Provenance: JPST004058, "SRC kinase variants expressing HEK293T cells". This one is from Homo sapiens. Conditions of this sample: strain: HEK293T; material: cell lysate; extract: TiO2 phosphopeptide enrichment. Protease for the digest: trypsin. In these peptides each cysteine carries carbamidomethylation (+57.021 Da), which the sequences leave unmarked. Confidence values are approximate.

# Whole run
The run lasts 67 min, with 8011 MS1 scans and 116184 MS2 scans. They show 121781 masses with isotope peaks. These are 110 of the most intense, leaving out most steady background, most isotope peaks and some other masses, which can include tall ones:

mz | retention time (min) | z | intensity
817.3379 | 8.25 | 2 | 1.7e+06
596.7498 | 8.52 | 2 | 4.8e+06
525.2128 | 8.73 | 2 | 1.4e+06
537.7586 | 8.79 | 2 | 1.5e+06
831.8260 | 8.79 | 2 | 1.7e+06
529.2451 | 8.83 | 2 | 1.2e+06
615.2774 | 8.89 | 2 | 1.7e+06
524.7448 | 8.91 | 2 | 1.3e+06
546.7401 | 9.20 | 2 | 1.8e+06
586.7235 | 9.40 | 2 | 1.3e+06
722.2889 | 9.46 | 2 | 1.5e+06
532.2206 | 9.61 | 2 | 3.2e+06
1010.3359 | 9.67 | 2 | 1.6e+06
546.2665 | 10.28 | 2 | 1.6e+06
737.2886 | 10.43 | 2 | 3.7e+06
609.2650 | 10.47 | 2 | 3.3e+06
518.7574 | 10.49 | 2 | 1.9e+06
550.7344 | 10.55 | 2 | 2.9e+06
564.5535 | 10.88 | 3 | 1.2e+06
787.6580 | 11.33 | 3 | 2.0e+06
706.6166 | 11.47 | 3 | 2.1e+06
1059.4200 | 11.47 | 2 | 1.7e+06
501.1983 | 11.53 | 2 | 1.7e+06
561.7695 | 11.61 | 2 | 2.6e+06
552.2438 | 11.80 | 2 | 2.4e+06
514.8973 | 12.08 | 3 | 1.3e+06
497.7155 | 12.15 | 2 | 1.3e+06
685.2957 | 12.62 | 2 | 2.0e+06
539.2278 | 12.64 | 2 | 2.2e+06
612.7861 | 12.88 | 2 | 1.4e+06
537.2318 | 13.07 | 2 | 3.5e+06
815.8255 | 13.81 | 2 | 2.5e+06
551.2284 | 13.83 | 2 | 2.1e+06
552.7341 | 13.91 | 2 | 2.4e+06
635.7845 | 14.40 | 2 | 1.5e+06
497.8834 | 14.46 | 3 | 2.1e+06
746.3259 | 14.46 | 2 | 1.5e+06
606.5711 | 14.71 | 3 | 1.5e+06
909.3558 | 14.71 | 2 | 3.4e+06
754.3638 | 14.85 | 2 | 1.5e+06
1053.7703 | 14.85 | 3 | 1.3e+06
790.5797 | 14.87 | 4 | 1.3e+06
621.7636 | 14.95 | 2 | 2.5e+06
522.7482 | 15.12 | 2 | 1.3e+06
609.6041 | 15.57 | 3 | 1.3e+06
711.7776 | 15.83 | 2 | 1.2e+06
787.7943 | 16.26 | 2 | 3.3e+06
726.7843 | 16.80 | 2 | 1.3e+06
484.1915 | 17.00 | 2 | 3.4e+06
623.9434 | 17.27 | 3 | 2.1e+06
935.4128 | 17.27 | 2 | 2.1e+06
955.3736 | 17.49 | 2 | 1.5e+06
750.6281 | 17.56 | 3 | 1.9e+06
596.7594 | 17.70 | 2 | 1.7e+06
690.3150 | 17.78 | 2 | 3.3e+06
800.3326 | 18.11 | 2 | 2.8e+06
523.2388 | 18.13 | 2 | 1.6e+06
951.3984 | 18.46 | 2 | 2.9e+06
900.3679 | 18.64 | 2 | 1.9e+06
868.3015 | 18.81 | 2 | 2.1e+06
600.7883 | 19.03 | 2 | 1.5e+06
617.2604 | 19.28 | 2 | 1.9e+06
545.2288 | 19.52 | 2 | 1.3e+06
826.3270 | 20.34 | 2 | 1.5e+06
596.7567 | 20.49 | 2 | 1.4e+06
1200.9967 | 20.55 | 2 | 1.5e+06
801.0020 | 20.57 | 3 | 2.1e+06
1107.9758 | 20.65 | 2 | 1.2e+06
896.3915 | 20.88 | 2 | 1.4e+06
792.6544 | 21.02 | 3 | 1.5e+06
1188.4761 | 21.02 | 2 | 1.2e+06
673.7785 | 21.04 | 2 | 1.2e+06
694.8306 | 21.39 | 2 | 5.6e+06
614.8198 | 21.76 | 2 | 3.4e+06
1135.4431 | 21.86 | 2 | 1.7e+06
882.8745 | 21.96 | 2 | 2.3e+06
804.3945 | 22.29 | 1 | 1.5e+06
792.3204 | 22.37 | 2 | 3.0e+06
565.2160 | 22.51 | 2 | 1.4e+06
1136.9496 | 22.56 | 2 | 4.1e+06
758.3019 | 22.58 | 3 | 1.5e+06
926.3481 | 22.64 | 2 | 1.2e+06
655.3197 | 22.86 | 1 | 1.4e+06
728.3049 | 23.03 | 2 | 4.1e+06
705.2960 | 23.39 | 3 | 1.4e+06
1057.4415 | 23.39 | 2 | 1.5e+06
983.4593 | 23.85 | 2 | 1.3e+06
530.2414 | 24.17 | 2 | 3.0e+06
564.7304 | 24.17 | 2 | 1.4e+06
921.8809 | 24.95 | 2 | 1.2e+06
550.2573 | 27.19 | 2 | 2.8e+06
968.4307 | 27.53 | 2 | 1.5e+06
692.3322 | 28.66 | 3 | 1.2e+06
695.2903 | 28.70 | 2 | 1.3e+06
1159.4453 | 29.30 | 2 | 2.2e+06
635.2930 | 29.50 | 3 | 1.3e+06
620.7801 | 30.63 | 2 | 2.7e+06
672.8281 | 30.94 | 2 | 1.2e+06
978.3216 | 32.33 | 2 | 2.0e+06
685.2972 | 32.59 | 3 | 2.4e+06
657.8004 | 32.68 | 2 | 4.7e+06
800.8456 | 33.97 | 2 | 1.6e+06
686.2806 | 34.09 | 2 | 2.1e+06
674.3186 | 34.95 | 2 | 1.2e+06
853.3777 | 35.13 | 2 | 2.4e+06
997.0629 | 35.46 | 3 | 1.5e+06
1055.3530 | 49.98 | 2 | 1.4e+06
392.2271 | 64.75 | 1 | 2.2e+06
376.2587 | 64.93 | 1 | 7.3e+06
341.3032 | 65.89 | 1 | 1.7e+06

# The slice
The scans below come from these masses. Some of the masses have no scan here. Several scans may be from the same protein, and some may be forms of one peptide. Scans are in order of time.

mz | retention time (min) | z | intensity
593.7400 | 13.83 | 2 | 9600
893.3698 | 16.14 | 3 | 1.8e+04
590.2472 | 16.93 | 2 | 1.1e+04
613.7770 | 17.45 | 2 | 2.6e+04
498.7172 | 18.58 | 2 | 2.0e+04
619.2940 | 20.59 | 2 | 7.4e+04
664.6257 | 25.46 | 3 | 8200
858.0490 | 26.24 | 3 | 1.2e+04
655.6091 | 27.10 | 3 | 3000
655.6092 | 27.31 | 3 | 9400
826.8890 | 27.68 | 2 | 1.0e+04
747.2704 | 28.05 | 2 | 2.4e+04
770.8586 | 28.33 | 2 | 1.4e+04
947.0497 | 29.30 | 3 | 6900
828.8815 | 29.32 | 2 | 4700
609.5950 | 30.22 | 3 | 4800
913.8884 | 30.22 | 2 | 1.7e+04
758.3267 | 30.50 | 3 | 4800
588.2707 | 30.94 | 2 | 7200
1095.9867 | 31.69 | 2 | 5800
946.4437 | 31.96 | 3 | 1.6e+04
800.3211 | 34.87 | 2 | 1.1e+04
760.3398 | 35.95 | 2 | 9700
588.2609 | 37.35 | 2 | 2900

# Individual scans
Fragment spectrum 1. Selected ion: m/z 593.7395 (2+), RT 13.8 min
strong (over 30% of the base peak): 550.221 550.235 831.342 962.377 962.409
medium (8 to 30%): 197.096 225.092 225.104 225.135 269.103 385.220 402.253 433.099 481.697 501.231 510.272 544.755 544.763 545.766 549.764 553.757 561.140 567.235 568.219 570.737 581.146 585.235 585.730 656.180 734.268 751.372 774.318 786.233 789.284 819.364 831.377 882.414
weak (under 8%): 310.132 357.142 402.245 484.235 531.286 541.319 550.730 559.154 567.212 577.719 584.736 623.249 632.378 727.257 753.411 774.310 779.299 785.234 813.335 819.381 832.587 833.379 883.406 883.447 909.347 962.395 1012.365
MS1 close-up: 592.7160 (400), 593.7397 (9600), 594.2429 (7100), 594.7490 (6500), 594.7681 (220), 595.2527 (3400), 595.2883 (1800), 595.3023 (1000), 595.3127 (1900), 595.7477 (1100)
Fragment ions: y3 402.245; y4 531.286; y5 774.318; y6 831.342; y7 962.377; y7++ 481.697; y8++ 550.221; b5 656.180; b6 785.234; b8 1012.365; y3-NH3 385.220; y6-H2O 813.335; prec-H3PO4++ 544.755; prec-H2O++ 584.736; prec-NH3++ 585.235; MGY(ph)E internal 561.140
Possible sequences:
1. SHMGY(ph)EQVR | almost certain, 99%

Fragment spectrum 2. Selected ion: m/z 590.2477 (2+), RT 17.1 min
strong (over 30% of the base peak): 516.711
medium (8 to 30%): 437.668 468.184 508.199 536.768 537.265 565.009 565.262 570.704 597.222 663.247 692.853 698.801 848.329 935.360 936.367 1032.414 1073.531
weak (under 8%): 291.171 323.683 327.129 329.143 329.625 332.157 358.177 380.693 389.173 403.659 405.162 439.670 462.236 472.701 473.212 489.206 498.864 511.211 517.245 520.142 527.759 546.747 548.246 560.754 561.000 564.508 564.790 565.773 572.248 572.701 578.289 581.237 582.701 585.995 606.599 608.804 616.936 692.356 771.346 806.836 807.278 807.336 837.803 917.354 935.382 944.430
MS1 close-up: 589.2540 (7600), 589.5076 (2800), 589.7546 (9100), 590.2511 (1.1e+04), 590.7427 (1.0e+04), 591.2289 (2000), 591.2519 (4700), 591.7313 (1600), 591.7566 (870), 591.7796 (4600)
Fragment ions: y5 663.247; y7 848.329; y8 935.360; y8++ 468.184; y9 1032.414; y9++ 516.711; b3 332.157; b5 517.245; y8-H2O 917.354; y9-NH3++ 508.199; prec-H2O++ 581.237; y8 isotope 936.367
Possible sequences:
1. FPSGQY(ph)ASSR | highly likely, 85%

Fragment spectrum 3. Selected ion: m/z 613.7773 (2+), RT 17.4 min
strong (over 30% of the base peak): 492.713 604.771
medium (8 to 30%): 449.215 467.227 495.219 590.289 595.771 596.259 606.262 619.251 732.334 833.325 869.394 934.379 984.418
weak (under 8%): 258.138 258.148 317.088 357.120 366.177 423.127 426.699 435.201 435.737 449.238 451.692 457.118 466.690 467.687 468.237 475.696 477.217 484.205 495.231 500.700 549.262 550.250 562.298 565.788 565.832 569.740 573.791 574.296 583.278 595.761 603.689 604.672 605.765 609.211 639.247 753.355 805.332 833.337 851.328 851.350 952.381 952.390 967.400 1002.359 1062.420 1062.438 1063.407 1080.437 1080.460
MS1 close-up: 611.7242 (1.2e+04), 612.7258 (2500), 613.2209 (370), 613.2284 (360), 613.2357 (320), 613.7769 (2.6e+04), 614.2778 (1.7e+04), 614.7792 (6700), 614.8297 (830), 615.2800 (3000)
Fragment ions: y4 619.251; y5 732.334; y6 869.394; y6++ 435.201; y7 984.418; y7++ 492.713; y8++ 549.262; b4 495.219; b6 851.328; b7 952.381; b8 1080.437; y2-NH3 258.148; y7-NH3 967.400; y7-NH3++ 484.205; y8-NH3 1080.460; b4-H2O 477.217; b5-H2O 590.289; b6-H2O 833.325; b7-H2O 934.379; b7-H2O++ 467.687; b8-H2O 1062.438; b8-NH3 1063.407; a4 467.227; prec-H2O++ 604.771; IY(ph) internal 357.120; IDH internal 366.177; DHIY(ph) internal 609.211
Possible sequences:
1. EIDHIY(ph)TQK | almost certain, 99%

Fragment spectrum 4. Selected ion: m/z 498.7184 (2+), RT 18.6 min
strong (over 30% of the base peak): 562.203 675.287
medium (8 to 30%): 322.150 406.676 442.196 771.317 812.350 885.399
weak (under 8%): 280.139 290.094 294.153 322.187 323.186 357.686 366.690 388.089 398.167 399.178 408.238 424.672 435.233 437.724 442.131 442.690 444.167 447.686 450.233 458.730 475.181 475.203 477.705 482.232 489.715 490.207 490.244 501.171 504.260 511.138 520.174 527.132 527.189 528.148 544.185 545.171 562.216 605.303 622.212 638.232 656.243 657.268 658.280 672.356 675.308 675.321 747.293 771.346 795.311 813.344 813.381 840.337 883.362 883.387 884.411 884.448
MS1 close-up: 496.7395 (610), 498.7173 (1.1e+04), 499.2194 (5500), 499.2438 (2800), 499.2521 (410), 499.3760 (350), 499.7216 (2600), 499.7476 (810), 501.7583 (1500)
Fragment ions: y4 562.203; y5 675.287; y6 812.350; y6++ 406.676; y7 883.387; y7++ 442.196; b3 322.150; b4 435.233; y4-H2O 544.185; y4-NH3 545.171; y5-H2O 657.268; y6-NH3 795.311; y6-NH3++ 398.167; b5-H2O 504.260; b6-H2O 747.293; a3 294.153; prec-H2O++ 489.715; prec-NH3++ 490.207; AHL internal 322.187; SY(ph)G internal 388.089
Possible sequences:
1. (ac)-AAHLSY(ph)GR | highly likely, 90%

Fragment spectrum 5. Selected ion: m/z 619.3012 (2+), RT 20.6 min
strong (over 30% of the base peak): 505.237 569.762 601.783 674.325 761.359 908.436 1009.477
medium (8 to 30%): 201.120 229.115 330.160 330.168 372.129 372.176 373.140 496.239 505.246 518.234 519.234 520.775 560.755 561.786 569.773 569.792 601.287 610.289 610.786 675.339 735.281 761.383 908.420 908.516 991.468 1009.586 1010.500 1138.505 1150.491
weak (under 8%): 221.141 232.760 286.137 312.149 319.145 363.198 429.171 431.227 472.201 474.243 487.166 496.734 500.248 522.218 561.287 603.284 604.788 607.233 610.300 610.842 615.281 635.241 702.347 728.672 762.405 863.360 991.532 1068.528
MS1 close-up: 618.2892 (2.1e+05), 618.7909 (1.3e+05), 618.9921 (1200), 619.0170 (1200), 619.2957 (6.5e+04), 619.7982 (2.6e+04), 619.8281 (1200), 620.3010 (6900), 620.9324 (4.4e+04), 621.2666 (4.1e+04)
Fragment ions: y3 518.234; y5 674.325; y6 761.359; y7 908.420; y8 1009.477; y8++ 505.237; y9 1138.505; y9++ 569.762; b2 229.115; b3 330.168; y6-H2O++ 372.176; y8-H2O 991.468; y8-H2O++ 496.239; y8-NH3++ 496.734; y9-H2O++ 560.755; b3-H2O 312.149; b6-H2O 603.284; b7-H2O 702.347; a2 201.120; prec-H2O++ 610.289; prec-NH3++ 610.786; Y(ph)K internal 372.129
Possible sequences:
1. VETFSGVY(ph)KK | almost certain, 99%

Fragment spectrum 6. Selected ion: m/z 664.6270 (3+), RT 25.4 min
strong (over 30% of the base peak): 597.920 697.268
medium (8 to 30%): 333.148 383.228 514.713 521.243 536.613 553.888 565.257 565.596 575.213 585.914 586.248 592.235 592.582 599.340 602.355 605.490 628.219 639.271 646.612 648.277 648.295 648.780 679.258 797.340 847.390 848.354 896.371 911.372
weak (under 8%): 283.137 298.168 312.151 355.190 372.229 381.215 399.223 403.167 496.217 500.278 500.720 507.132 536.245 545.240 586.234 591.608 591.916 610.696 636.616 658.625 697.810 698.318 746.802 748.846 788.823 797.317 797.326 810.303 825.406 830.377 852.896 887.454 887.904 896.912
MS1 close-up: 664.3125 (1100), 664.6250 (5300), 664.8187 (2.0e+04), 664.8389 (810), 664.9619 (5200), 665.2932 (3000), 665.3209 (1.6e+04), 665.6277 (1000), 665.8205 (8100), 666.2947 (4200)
Fragment ions: y7++ 500.720; y10++ 697.268; y11++ 746.802; y12++ 797.326; y14++ 896.371; y14+++ 597.920; b4 399.223; b6 599.340; y8-H2O++ 575.213; y10-H3PO4++ 648.277; y11-H3PO4++ 697.810; y14-H3PO4++ 847.390; b4-H2O 381.215; prec-H2O+++ 658.625; NY(ph)RN internal 628.219
Possible sequences:
1. SLPTTVPES(ph)PNY(ph)RNTR | more likely than not, 80%
2. SLPTTVPES(ph)PNYRNT(ph)R | less likely, 10%
The doubt is over which residue is modified.

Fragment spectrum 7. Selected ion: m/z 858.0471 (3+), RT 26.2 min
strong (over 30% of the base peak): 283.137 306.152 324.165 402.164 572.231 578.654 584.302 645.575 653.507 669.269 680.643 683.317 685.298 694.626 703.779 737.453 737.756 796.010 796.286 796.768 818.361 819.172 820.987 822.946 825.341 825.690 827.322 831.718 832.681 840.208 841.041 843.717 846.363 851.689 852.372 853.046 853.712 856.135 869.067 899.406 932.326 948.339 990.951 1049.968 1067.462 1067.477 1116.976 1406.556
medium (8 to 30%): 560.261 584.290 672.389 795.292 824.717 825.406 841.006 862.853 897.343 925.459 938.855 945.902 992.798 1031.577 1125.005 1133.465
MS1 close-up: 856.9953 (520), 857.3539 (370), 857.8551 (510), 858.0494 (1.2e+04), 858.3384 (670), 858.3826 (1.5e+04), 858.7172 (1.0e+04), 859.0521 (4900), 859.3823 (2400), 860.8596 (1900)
Fragment ions: y11 1406.556; y11++ 703.779; y17++ 1067.477; y18++ 1125.005; y19+++ 796.010; b3 324.165; b6 683.317; b13++ 818.361; b3-H2O 306.152; prec-NH3+++ 852.372
Possible sequences:
1. VSHDPFAQQRPY(ph)ENFQNTEGK | highly likely, 90%

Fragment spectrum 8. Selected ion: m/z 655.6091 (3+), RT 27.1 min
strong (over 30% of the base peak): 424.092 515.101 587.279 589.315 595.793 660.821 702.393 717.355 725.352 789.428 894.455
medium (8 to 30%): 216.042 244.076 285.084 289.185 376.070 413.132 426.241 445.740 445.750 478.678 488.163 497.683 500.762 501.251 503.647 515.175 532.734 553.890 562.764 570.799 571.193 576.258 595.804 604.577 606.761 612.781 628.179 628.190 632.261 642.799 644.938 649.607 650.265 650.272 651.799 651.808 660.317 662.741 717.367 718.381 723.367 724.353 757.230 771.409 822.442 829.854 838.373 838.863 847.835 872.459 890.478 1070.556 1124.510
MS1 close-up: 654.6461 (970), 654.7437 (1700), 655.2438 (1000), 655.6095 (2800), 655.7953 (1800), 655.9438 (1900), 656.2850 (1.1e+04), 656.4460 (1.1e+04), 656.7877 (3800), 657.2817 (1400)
Fragment ions: y3 289.185; y4 426.241; y5 589.315; y6 702.393; y7 789.428; y8 890.478; y8++ 445.740; y11++ 595.793; y12++ 660.317; y14++ 838.373; y7-H2O 771.409; y8-H2O 872.459; y9-H2O++ 500.762; y9-NH3++ 501.251; y11-NH3++ 587.279; y12-NH3++ 651.799; y14-NH3++ 829.854; b3-H2O 515.101; b4-H2O 628.179; b5-H2O 757.230; prec-H2O+++ 649.607; imm Y(ph) 216.042
Possible sequences:
1. ECY(ph)LEGDQTSLYHAAK | almost certain, 99%

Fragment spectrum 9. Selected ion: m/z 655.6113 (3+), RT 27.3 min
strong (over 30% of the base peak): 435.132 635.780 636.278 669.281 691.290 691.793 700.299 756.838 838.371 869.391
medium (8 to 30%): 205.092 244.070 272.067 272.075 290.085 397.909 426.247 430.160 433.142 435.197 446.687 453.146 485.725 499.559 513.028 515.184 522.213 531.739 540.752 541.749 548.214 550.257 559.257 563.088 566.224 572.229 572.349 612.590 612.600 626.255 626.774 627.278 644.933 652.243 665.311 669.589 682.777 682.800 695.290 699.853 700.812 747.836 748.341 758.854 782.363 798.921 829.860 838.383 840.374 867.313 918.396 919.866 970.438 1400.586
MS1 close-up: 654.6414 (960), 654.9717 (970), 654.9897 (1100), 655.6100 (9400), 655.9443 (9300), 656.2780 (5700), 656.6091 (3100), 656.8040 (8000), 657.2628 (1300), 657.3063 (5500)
Fragment ions: y4 426.247; y5 669.281; y6 782.363; y7 869.391; y7++ 435.197; y8 970.438; y8++ 485.725; y11++ 635.780; y12++ 700.299; y13++ 756.838; y14++ 838.371; y15++ 918.396; y15+++ 612.590; b2 290.085; b3 453.146; b4 566.224; b7 867.313; y5-NH3 652.243; y9-H2O++ 540.752; y11-H2O++ 626.774; y12-H2O++ 691.290; y12-NH3++ 691.793; y13-H2O++ 747.836; y13-NH3++ 748.341; y14-NH3++ 829.860; b2-H2O 272.067; b3-H2O 435.132; b4-H2O 548.214; EGDQ internal 430.160; y11-H2O++ isotope 627.278; y11++ isotope 636.278
Possible sequences:
1. ECYLEGDQTSLY(ph)HAAK | almost certain, 99%

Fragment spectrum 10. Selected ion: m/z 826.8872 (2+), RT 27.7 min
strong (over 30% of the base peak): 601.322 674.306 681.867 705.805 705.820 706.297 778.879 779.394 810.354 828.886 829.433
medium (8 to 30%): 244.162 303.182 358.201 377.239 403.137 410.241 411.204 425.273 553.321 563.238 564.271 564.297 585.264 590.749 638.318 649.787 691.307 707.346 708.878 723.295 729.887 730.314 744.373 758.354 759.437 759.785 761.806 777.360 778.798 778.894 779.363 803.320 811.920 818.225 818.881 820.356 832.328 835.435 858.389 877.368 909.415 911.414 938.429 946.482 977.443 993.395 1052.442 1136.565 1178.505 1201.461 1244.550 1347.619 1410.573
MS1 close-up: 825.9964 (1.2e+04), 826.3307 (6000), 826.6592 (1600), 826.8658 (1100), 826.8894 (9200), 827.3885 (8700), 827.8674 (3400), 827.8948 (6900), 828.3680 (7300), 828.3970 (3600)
Fragment ions: y2 244.162; y3 358.201; y6 601.322; y8 829.433; y11 1244.550; y14++ 758.354; b6 723.295; b9 1052.442; b11-H2O 1178.505
Possible sequences:
1. HGLTY(ph)ATIDGSVNPK | highly likely, 85%

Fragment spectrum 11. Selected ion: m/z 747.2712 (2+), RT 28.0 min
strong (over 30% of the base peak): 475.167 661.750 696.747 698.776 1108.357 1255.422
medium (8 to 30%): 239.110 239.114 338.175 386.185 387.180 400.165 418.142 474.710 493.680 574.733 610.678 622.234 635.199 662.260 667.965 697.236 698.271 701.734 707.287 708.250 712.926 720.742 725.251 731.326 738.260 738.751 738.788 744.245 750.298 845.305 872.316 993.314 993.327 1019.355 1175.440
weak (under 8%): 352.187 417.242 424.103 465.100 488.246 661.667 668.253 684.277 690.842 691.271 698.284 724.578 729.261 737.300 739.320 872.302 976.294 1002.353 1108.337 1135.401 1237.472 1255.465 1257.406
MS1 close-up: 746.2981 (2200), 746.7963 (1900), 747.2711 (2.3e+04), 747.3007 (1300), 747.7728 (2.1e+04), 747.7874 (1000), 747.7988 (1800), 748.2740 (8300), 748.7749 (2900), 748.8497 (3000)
Fragment ions: y2 418.142; y3 475.167; y4 622.234; y5 750.298; y6 993.327; y7 1108.357; y8 1255.422; y9++ 696.747; b2 239.114; b3 386.185; b5 744.245; b6 872.302; b7 1019.355; y6-NH3 976.294; b7-NH3 1002.353; prec-H3PO4++ 698.284; prec-H2O++ 738.260; prec-NH3++ 738.751; HFD internal 400.165
Possible sequences:
1. THFDY(ph)QFGY(ph)R | almost certain, 99%

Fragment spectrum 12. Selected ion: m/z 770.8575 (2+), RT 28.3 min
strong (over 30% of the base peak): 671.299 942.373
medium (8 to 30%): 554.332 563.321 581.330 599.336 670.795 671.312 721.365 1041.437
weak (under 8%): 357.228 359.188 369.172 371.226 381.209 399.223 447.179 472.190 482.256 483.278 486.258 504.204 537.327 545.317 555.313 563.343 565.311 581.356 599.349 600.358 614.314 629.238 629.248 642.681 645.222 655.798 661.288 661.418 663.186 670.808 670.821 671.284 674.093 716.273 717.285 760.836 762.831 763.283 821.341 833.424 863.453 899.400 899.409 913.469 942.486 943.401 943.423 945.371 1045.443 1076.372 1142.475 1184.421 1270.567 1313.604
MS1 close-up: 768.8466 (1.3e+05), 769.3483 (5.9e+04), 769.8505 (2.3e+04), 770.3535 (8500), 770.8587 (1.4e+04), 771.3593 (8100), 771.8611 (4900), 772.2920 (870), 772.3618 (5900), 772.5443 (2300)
Fragment ions: y4 629.248; y5 716.273; y7 942.373; y8 1041.437; y9 1142.475; y11++ 670.795; b4 399.223; b6 599.336; b4-H2O 381.209; b5-H2O 482.256; b6-H2O 581.330; a4 371.226
Possible sequences:
1. SLPTTVPESPNY(ph)R | almost certain, 99%

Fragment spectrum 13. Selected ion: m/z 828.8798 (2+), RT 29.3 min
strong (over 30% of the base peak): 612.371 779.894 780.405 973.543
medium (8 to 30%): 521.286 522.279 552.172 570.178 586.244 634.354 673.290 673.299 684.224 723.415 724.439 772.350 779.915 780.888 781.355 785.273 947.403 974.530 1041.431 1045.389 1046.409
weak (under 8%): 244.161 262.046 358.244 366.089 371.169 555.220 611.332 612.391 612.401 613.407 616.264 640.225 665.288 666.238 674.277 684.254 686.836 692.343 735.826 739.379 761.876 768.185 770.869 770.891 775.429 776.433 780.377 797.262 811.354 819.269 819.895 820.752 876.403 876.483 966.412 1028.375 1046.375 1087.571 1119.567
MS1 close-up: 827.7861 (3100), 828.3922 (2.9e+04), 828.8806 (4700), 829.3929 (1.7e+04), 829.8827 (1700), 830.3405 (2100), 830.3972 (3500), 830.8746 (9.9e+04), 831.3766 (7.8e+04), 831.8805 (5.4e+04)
Fragment ions: y6 612.371; y7 775.429; y8 876.483; y9 973.543; y10 1087.571; y13++ 735.826; b5 570.178; b6 684.224; b9 1045.389; y13-H3PO4++ 686.836; b5-H2O 552.172; b6-H3PO4 586.244; b9-H3PO4 947.403; b9-NH3 1028.375; prec-H3PO4++ 779.894
Possible sequences:
1. SVSS(ph)ENPTYPSAPLK | about even, 45%
2. SVS(ph)SENPTYPSAPLK | about even, 40%
The doubt is over which residue is modified.

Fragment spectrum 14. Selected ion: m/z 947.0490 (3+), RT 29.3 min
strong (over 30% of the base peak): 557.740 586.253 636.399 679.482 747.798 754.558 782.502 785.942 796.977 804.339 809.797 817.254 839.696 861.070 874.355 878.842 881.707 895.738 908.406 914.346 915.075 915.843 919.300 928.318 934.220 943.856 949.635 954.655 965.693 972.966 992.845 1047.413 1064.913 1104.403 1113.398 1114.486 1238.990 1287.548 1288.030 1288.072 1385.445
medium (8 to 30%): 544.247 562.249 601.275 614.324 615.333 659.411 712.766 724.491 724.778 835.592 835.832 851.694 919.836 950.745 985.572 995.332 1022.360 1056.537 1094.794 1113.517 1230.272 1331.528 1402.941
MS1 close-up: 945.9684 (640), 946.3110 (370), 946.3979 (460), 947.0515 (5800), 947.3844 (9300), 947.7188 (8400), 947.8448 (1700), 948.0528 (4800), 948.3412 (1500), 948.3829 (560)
Fragment ions: none made
Possible sequences: unidentified

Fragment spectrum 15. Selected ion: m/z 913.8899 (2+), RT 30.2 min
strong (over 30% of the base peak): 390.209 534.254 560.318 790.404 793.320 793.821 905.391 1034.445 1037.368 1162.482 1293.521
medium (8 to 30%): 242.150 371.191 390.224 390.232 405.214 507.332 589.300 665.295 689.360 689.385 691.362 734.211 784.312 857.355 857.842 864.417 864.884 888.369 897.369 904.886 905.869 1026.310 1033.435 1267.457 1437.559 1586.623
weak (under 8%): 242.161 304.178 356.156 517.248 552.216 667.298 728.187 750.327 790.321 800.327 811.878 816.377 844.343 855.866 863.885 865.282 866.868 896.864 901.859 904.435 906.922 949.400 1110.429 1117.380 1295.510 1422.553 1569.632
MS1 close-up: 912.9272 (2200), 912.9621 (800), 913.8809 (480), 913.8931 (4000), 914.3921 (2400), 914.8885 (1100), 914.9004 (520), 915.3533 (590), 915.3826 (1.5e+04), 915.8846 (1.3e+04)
Fragment ions: y3 390.209; y5 560.318; y6 689.360; y7 790.404; y8 1033.435; y9 1162.482; y10 1293.521; y11 1422.553; y12++ 793.320; y13++ 857.355; b2 242.150; b3 405.214; b4 534.254; b5 665.295; b7 1037.368; b9 1267.457; b11 1437.559; y12-H2O++ 784.312; prec-H3PO4++ 864.884; prec-H2O++ 904.886; QYEM internal 552.216; y12++ isotope 793.821; prec-H2O++ isotope 905.391; y8 isotope 1034.445
Possible sequences:
1. IQYEMEY(ph)TEGISQR | almost certain, 99%

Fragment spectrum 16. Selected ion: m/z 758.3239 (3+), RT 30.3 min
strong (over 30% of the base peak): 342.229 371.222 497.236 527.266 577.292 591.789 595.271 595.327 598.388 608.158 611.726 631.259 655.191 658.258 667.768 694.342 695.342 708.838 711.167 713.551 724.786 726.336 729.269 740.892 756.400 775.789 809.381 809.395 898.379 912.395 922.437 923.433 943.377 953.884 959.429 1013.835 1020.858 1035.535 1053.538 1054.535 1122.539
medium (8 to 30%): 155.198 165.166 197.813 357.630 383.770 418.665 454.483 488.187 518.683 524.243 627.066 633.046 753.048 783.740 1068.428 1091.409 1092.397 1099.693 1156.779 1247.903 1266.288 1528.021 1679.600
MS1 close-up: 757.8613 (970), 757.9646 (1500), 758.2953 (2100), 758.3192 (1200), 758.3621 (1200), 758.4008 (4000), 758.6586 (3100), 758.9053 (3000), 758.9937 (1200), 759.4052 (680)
Fragment ions: y5 595.271; y6 694.342; y7 809.381; y9 1091.409; b5 595.327; b9 1053.538; b9++ 527.266; b10++ 591.789; y11-H2O++ 658.258; y16-H2O++ 943.377; b8-H2O 922.437; b8-NH3 923.433; b9-H2O 1035.535; a3 342.229
Possible sequences:
1. RNVPQEESLEDS(ph)DVDADFK | highly likely, 85%
2. RNVPQEES(ph)LEDSDVDADFK | less likely, 5%
The doubt is over which residue is modified.

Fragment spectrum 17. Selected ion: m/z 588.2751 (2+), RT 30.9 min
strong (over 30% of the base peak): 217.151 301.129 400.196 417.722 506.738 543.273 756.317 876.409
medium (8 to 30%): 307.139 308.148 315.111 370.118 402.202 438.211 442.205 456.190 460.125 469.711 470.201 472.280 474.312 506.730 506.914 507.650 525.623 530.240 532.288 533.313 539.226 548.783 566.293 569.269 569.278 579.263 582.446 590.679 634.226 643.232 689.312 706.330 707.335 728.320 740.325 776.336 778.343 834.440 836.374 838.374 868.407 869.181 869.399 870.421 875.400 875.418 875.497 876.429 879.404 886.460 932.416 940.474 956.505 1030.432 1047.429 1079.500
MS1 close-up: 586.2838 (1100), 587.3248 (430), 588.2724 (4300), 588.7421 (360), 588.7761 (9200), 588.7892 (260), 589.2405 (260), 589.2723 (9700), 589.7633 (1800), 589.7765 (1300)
Fragment ions: y2 307.139; y4 533.313; y5 776.336; y6 875.418; y6++ 438.211; y7++ 506.738; b2 301.129; b3 400.196; b4 643.232; b5 756.317; b6 869.399; a5 728.320; prec-H2O++ 579.263; VY(ph)L internal 456.190; VY(ph)LI internal 569.278
Possible sequences:
1. YHVY(ph)LICK | highly likely, 90%

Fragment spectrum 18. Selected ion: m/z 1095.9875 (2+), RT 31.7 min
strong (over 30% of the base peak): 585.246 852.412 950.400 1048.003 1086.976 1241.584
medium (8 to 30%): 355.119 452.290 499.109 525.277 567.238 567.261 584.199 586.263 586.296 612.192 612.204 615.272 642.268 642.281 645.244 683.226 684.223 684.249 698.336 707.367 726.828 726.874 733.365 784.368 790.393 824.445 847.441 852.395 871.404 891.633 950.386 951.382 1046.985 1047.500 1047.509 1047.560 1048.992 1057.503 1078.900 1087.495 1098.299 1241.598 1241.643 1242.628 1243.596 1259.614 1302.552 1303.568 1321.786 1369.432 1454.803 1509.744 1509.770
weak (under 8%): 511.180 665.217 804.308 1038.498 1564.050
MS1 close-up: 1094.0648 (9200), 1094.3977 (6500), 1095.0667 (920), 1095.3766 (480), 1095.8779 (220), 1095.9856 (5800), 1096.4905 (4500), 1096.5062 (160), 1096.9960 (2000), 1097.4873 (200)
Fragment ions: none made
Possible sequences: no confident match

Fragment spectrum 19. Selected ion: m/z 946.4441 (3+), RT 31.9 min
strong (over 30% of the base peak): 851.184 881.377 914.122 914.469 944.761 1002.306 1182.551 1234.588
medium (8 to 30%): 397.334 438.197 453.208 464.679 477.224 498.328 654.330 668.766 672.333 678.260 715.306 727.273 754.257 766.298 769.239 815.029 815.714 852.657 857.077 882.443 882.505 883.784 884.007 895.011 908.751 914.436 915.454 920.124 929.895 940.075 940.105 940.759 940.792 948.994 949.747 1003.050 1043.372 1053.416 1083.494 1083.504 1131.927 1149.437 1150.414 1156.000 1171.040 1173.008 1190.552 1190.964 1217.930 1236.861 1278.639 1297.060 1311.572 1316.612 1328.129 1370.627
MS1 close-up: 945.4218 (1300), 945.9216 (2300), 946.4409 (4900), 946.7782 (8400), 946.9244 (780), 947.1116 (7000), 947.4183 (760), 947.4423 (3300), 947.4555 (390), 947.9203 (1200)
Fragment ions: y11 1311.572; y20++ 1083.504; y22++ 1182.551; y26++ 1370.627; b7 672.333; b9 882.443; y24-H3PO4++ 1234.588; prec-NH3+++ 940.759
Possible sequences:
1. PSSTTPTPLVSETGGNS(ph)PSDKVDNELK | less likely, 15%
2. PSSTTPTPLVSETGGNSPS(ph)DKVDNELK | less likely, 15%
The doubt is over which residue is modified.

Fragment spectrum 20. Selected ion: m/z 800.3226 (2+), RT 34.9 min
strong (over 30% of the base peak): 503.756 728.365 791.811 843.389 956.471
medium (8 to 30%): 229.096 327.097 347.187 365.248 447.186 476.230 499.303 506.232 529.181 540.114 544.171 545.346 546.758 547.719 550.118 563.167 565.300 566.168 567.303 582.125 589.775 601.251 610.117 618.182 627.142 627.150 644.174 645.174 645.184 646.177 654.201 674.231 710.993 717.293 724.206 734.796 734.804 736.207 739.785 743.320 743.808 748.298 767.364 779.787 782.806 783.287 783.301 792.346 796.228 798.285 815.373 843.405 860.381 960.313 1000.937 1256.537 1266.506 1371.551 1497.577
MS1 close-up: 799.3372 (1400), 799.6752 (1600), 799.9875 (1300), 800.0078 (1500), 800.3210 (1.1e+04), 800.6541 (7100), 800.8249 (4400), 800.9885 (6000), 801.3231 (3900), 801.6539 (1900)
Fragment ions: y5 565.300; y6 728.365; y7 843.389; y8 956.471; y10 1256.537; y11 1371.551; b2 229.096; b5 644.174; y12-NH3++ 734.796; b3-NH3 327.097; b5-NH3 627.142; prec-NH3++ 791.811
Possible sequences:
1. NNDGY(ph)IDYAEFAK | almost certain, 99%

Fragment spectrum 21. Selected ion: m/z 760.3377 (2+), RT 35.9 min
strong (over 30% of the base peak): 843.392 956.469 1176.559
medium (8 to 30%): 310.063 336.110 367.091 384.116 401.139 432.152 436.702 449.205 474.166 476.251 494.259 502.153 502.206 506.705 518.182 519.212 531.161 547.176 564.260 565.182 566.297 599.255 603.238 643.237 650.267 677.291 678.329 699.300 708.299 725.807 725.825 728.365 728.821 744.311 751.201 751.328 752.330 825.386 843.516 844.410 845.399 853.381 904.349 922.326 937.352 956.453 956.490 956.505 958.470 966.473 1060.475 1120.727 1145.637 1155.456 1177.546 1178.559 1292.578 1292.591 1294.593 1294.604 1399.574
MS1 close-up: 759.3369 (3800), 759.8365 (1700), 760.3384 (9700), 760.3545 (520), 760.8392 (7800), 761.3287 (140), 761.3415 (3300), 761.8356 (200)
Relative to scan 20, this peptide measures about 79.97 Da lighter. Recurring here: that scan's y6, y7 and y8. Moved by the same mass: scan 20's y10 to 1176.559.
Fragment ions: y4 494.259; y6 728.365; y7 843.392; y8 956.469; y10 1176.559; b4 401.139; b6 677.291; b10 1155.456; y4-H2O 476.251; y7-H2O 825.386; b4-NH3 384.116; b5-NH3 547.176; b8-H2O 937.352; prec-H2O++ 751.328; DGYI internal 449.205
Possible sequences:
1. NNDGYIDYAEFAK | almost certain, 99%

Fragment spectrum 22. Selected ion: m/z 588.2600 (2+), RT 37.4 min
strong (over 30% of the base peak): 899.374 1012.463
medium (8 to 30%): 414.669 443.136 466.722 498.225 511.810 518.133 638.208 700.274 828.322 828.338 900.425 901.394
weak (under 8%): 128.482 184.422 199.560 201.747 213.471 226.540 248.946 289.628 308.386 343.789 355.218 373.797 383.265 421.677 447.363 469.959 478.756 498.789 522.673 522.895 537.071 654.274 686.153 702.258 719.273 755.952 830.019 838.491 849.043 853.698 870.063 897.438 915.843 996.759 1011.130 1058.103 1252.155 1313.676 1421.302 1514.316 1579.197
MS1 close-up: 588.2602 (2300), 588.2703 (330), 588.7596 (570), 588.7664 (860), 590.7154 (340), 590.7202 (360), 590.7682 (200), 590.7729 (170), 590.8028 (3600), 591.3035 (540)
Fragment ions: y4 700.274; y5 828.338; y5++ 414.669; y6 899.374; y7 1012.463; b5 719.273; y7-NH3++ 498.225; b5-NH3 702.258; AQY(ph) internal 443.136
Possible sequences:
1. YLAQY(ph)YFK | more likely than not, 80%
2. YLAQYY(ph)FK | less likely, 15%
The doubt is over which residue is modified.

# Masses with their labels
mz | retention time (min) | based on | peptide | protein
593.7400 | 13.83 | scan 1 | SHMGY(ph)EQVR | ZHX1
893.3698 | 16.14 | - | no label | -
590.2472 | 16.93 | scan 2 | FPSGQY(ph)ASSR | HOXB9
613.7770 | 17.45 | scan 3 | EIDHIY(ph)TQK | PAPOLG
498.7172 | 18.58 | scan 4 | (ac)-AAHLSY(ph)GR | VPS33A
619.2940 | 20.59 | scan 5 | VETFSGVY(ph)KK | RPS7
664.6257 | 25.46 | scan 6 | SLPTTVPES(ph)PNY(ph)RNTR (site uncertain) | LARP1
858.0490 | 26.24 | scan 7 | VSHDPFAQQRPY(ph)ENFQNTEGK | RIPK1
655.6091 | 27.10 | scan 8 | ECY(ph)LEGDQTSLYHAAK | VPS33A
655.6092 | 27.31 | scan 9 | ECYLEGDQTSLY(ph)HAAK | VPS33A
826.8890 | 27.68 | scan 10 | HGLTY(ph)ATIDGSVNPK | TTF2
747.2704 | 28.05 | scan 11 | THFDY(ph)QFGY(ph)R | LARP1
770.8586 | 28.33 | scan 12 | SLPTTVPESPNY(ph)R | LARP1
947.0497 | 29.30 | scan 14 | no label | -
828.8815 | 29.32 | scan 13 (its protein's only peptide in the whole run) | SVSS(ph)ENPTYPSAPLK (site uncertain) | SH3D19 (rests on one peptide)
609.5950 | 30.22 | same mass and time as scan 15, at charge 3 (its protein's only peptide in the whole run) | IQYEMEY(ph)TEGISQR | MFF (rests on one peptide)
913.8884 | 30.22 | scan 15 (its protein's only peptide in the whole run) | IQYEMEY(ph)TEGISQR | MFF (rests on one peptide)
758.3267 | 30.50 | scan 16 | RNVPQEESLEDS(ph)DVDADFK (site uncertain) | KPNA3
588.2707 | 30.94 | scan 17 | YHVY(ph)LICK | QSER1
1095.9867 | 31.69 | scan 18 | no label | -
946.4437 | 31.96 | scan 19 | PSSTTPTPLVSETGGNS(ph)PSDKVDNELK (only a guess) | QSER1, if the peptide is right
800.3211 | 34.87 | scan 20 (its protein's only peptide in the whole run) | NNDGY(ph)IDYAEFAK | MCFD2 (rests on one peptide)
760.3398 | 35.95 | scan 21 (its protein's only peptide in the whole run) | NNDGYIDYAEFAK | MCFD2 (rests on one peptide)
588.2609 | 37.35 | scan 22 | YLAQY(ph)YFK (site uncertain) | CDC23

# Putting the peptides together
- Scans 4, 8 and 9: 2 peptides of Vacuolar protein sorting-associated protein 33A (VPS33A, Q96AX1). These scans cover residues 2-9 and 162-177 of its 596 residues.
- Scans 6, 11 and 12: 3 peptides of La-related protein 1 (LARP1, Q6PKG0). These scans cover residues 357-366 and 766-781 of its 1096 residues.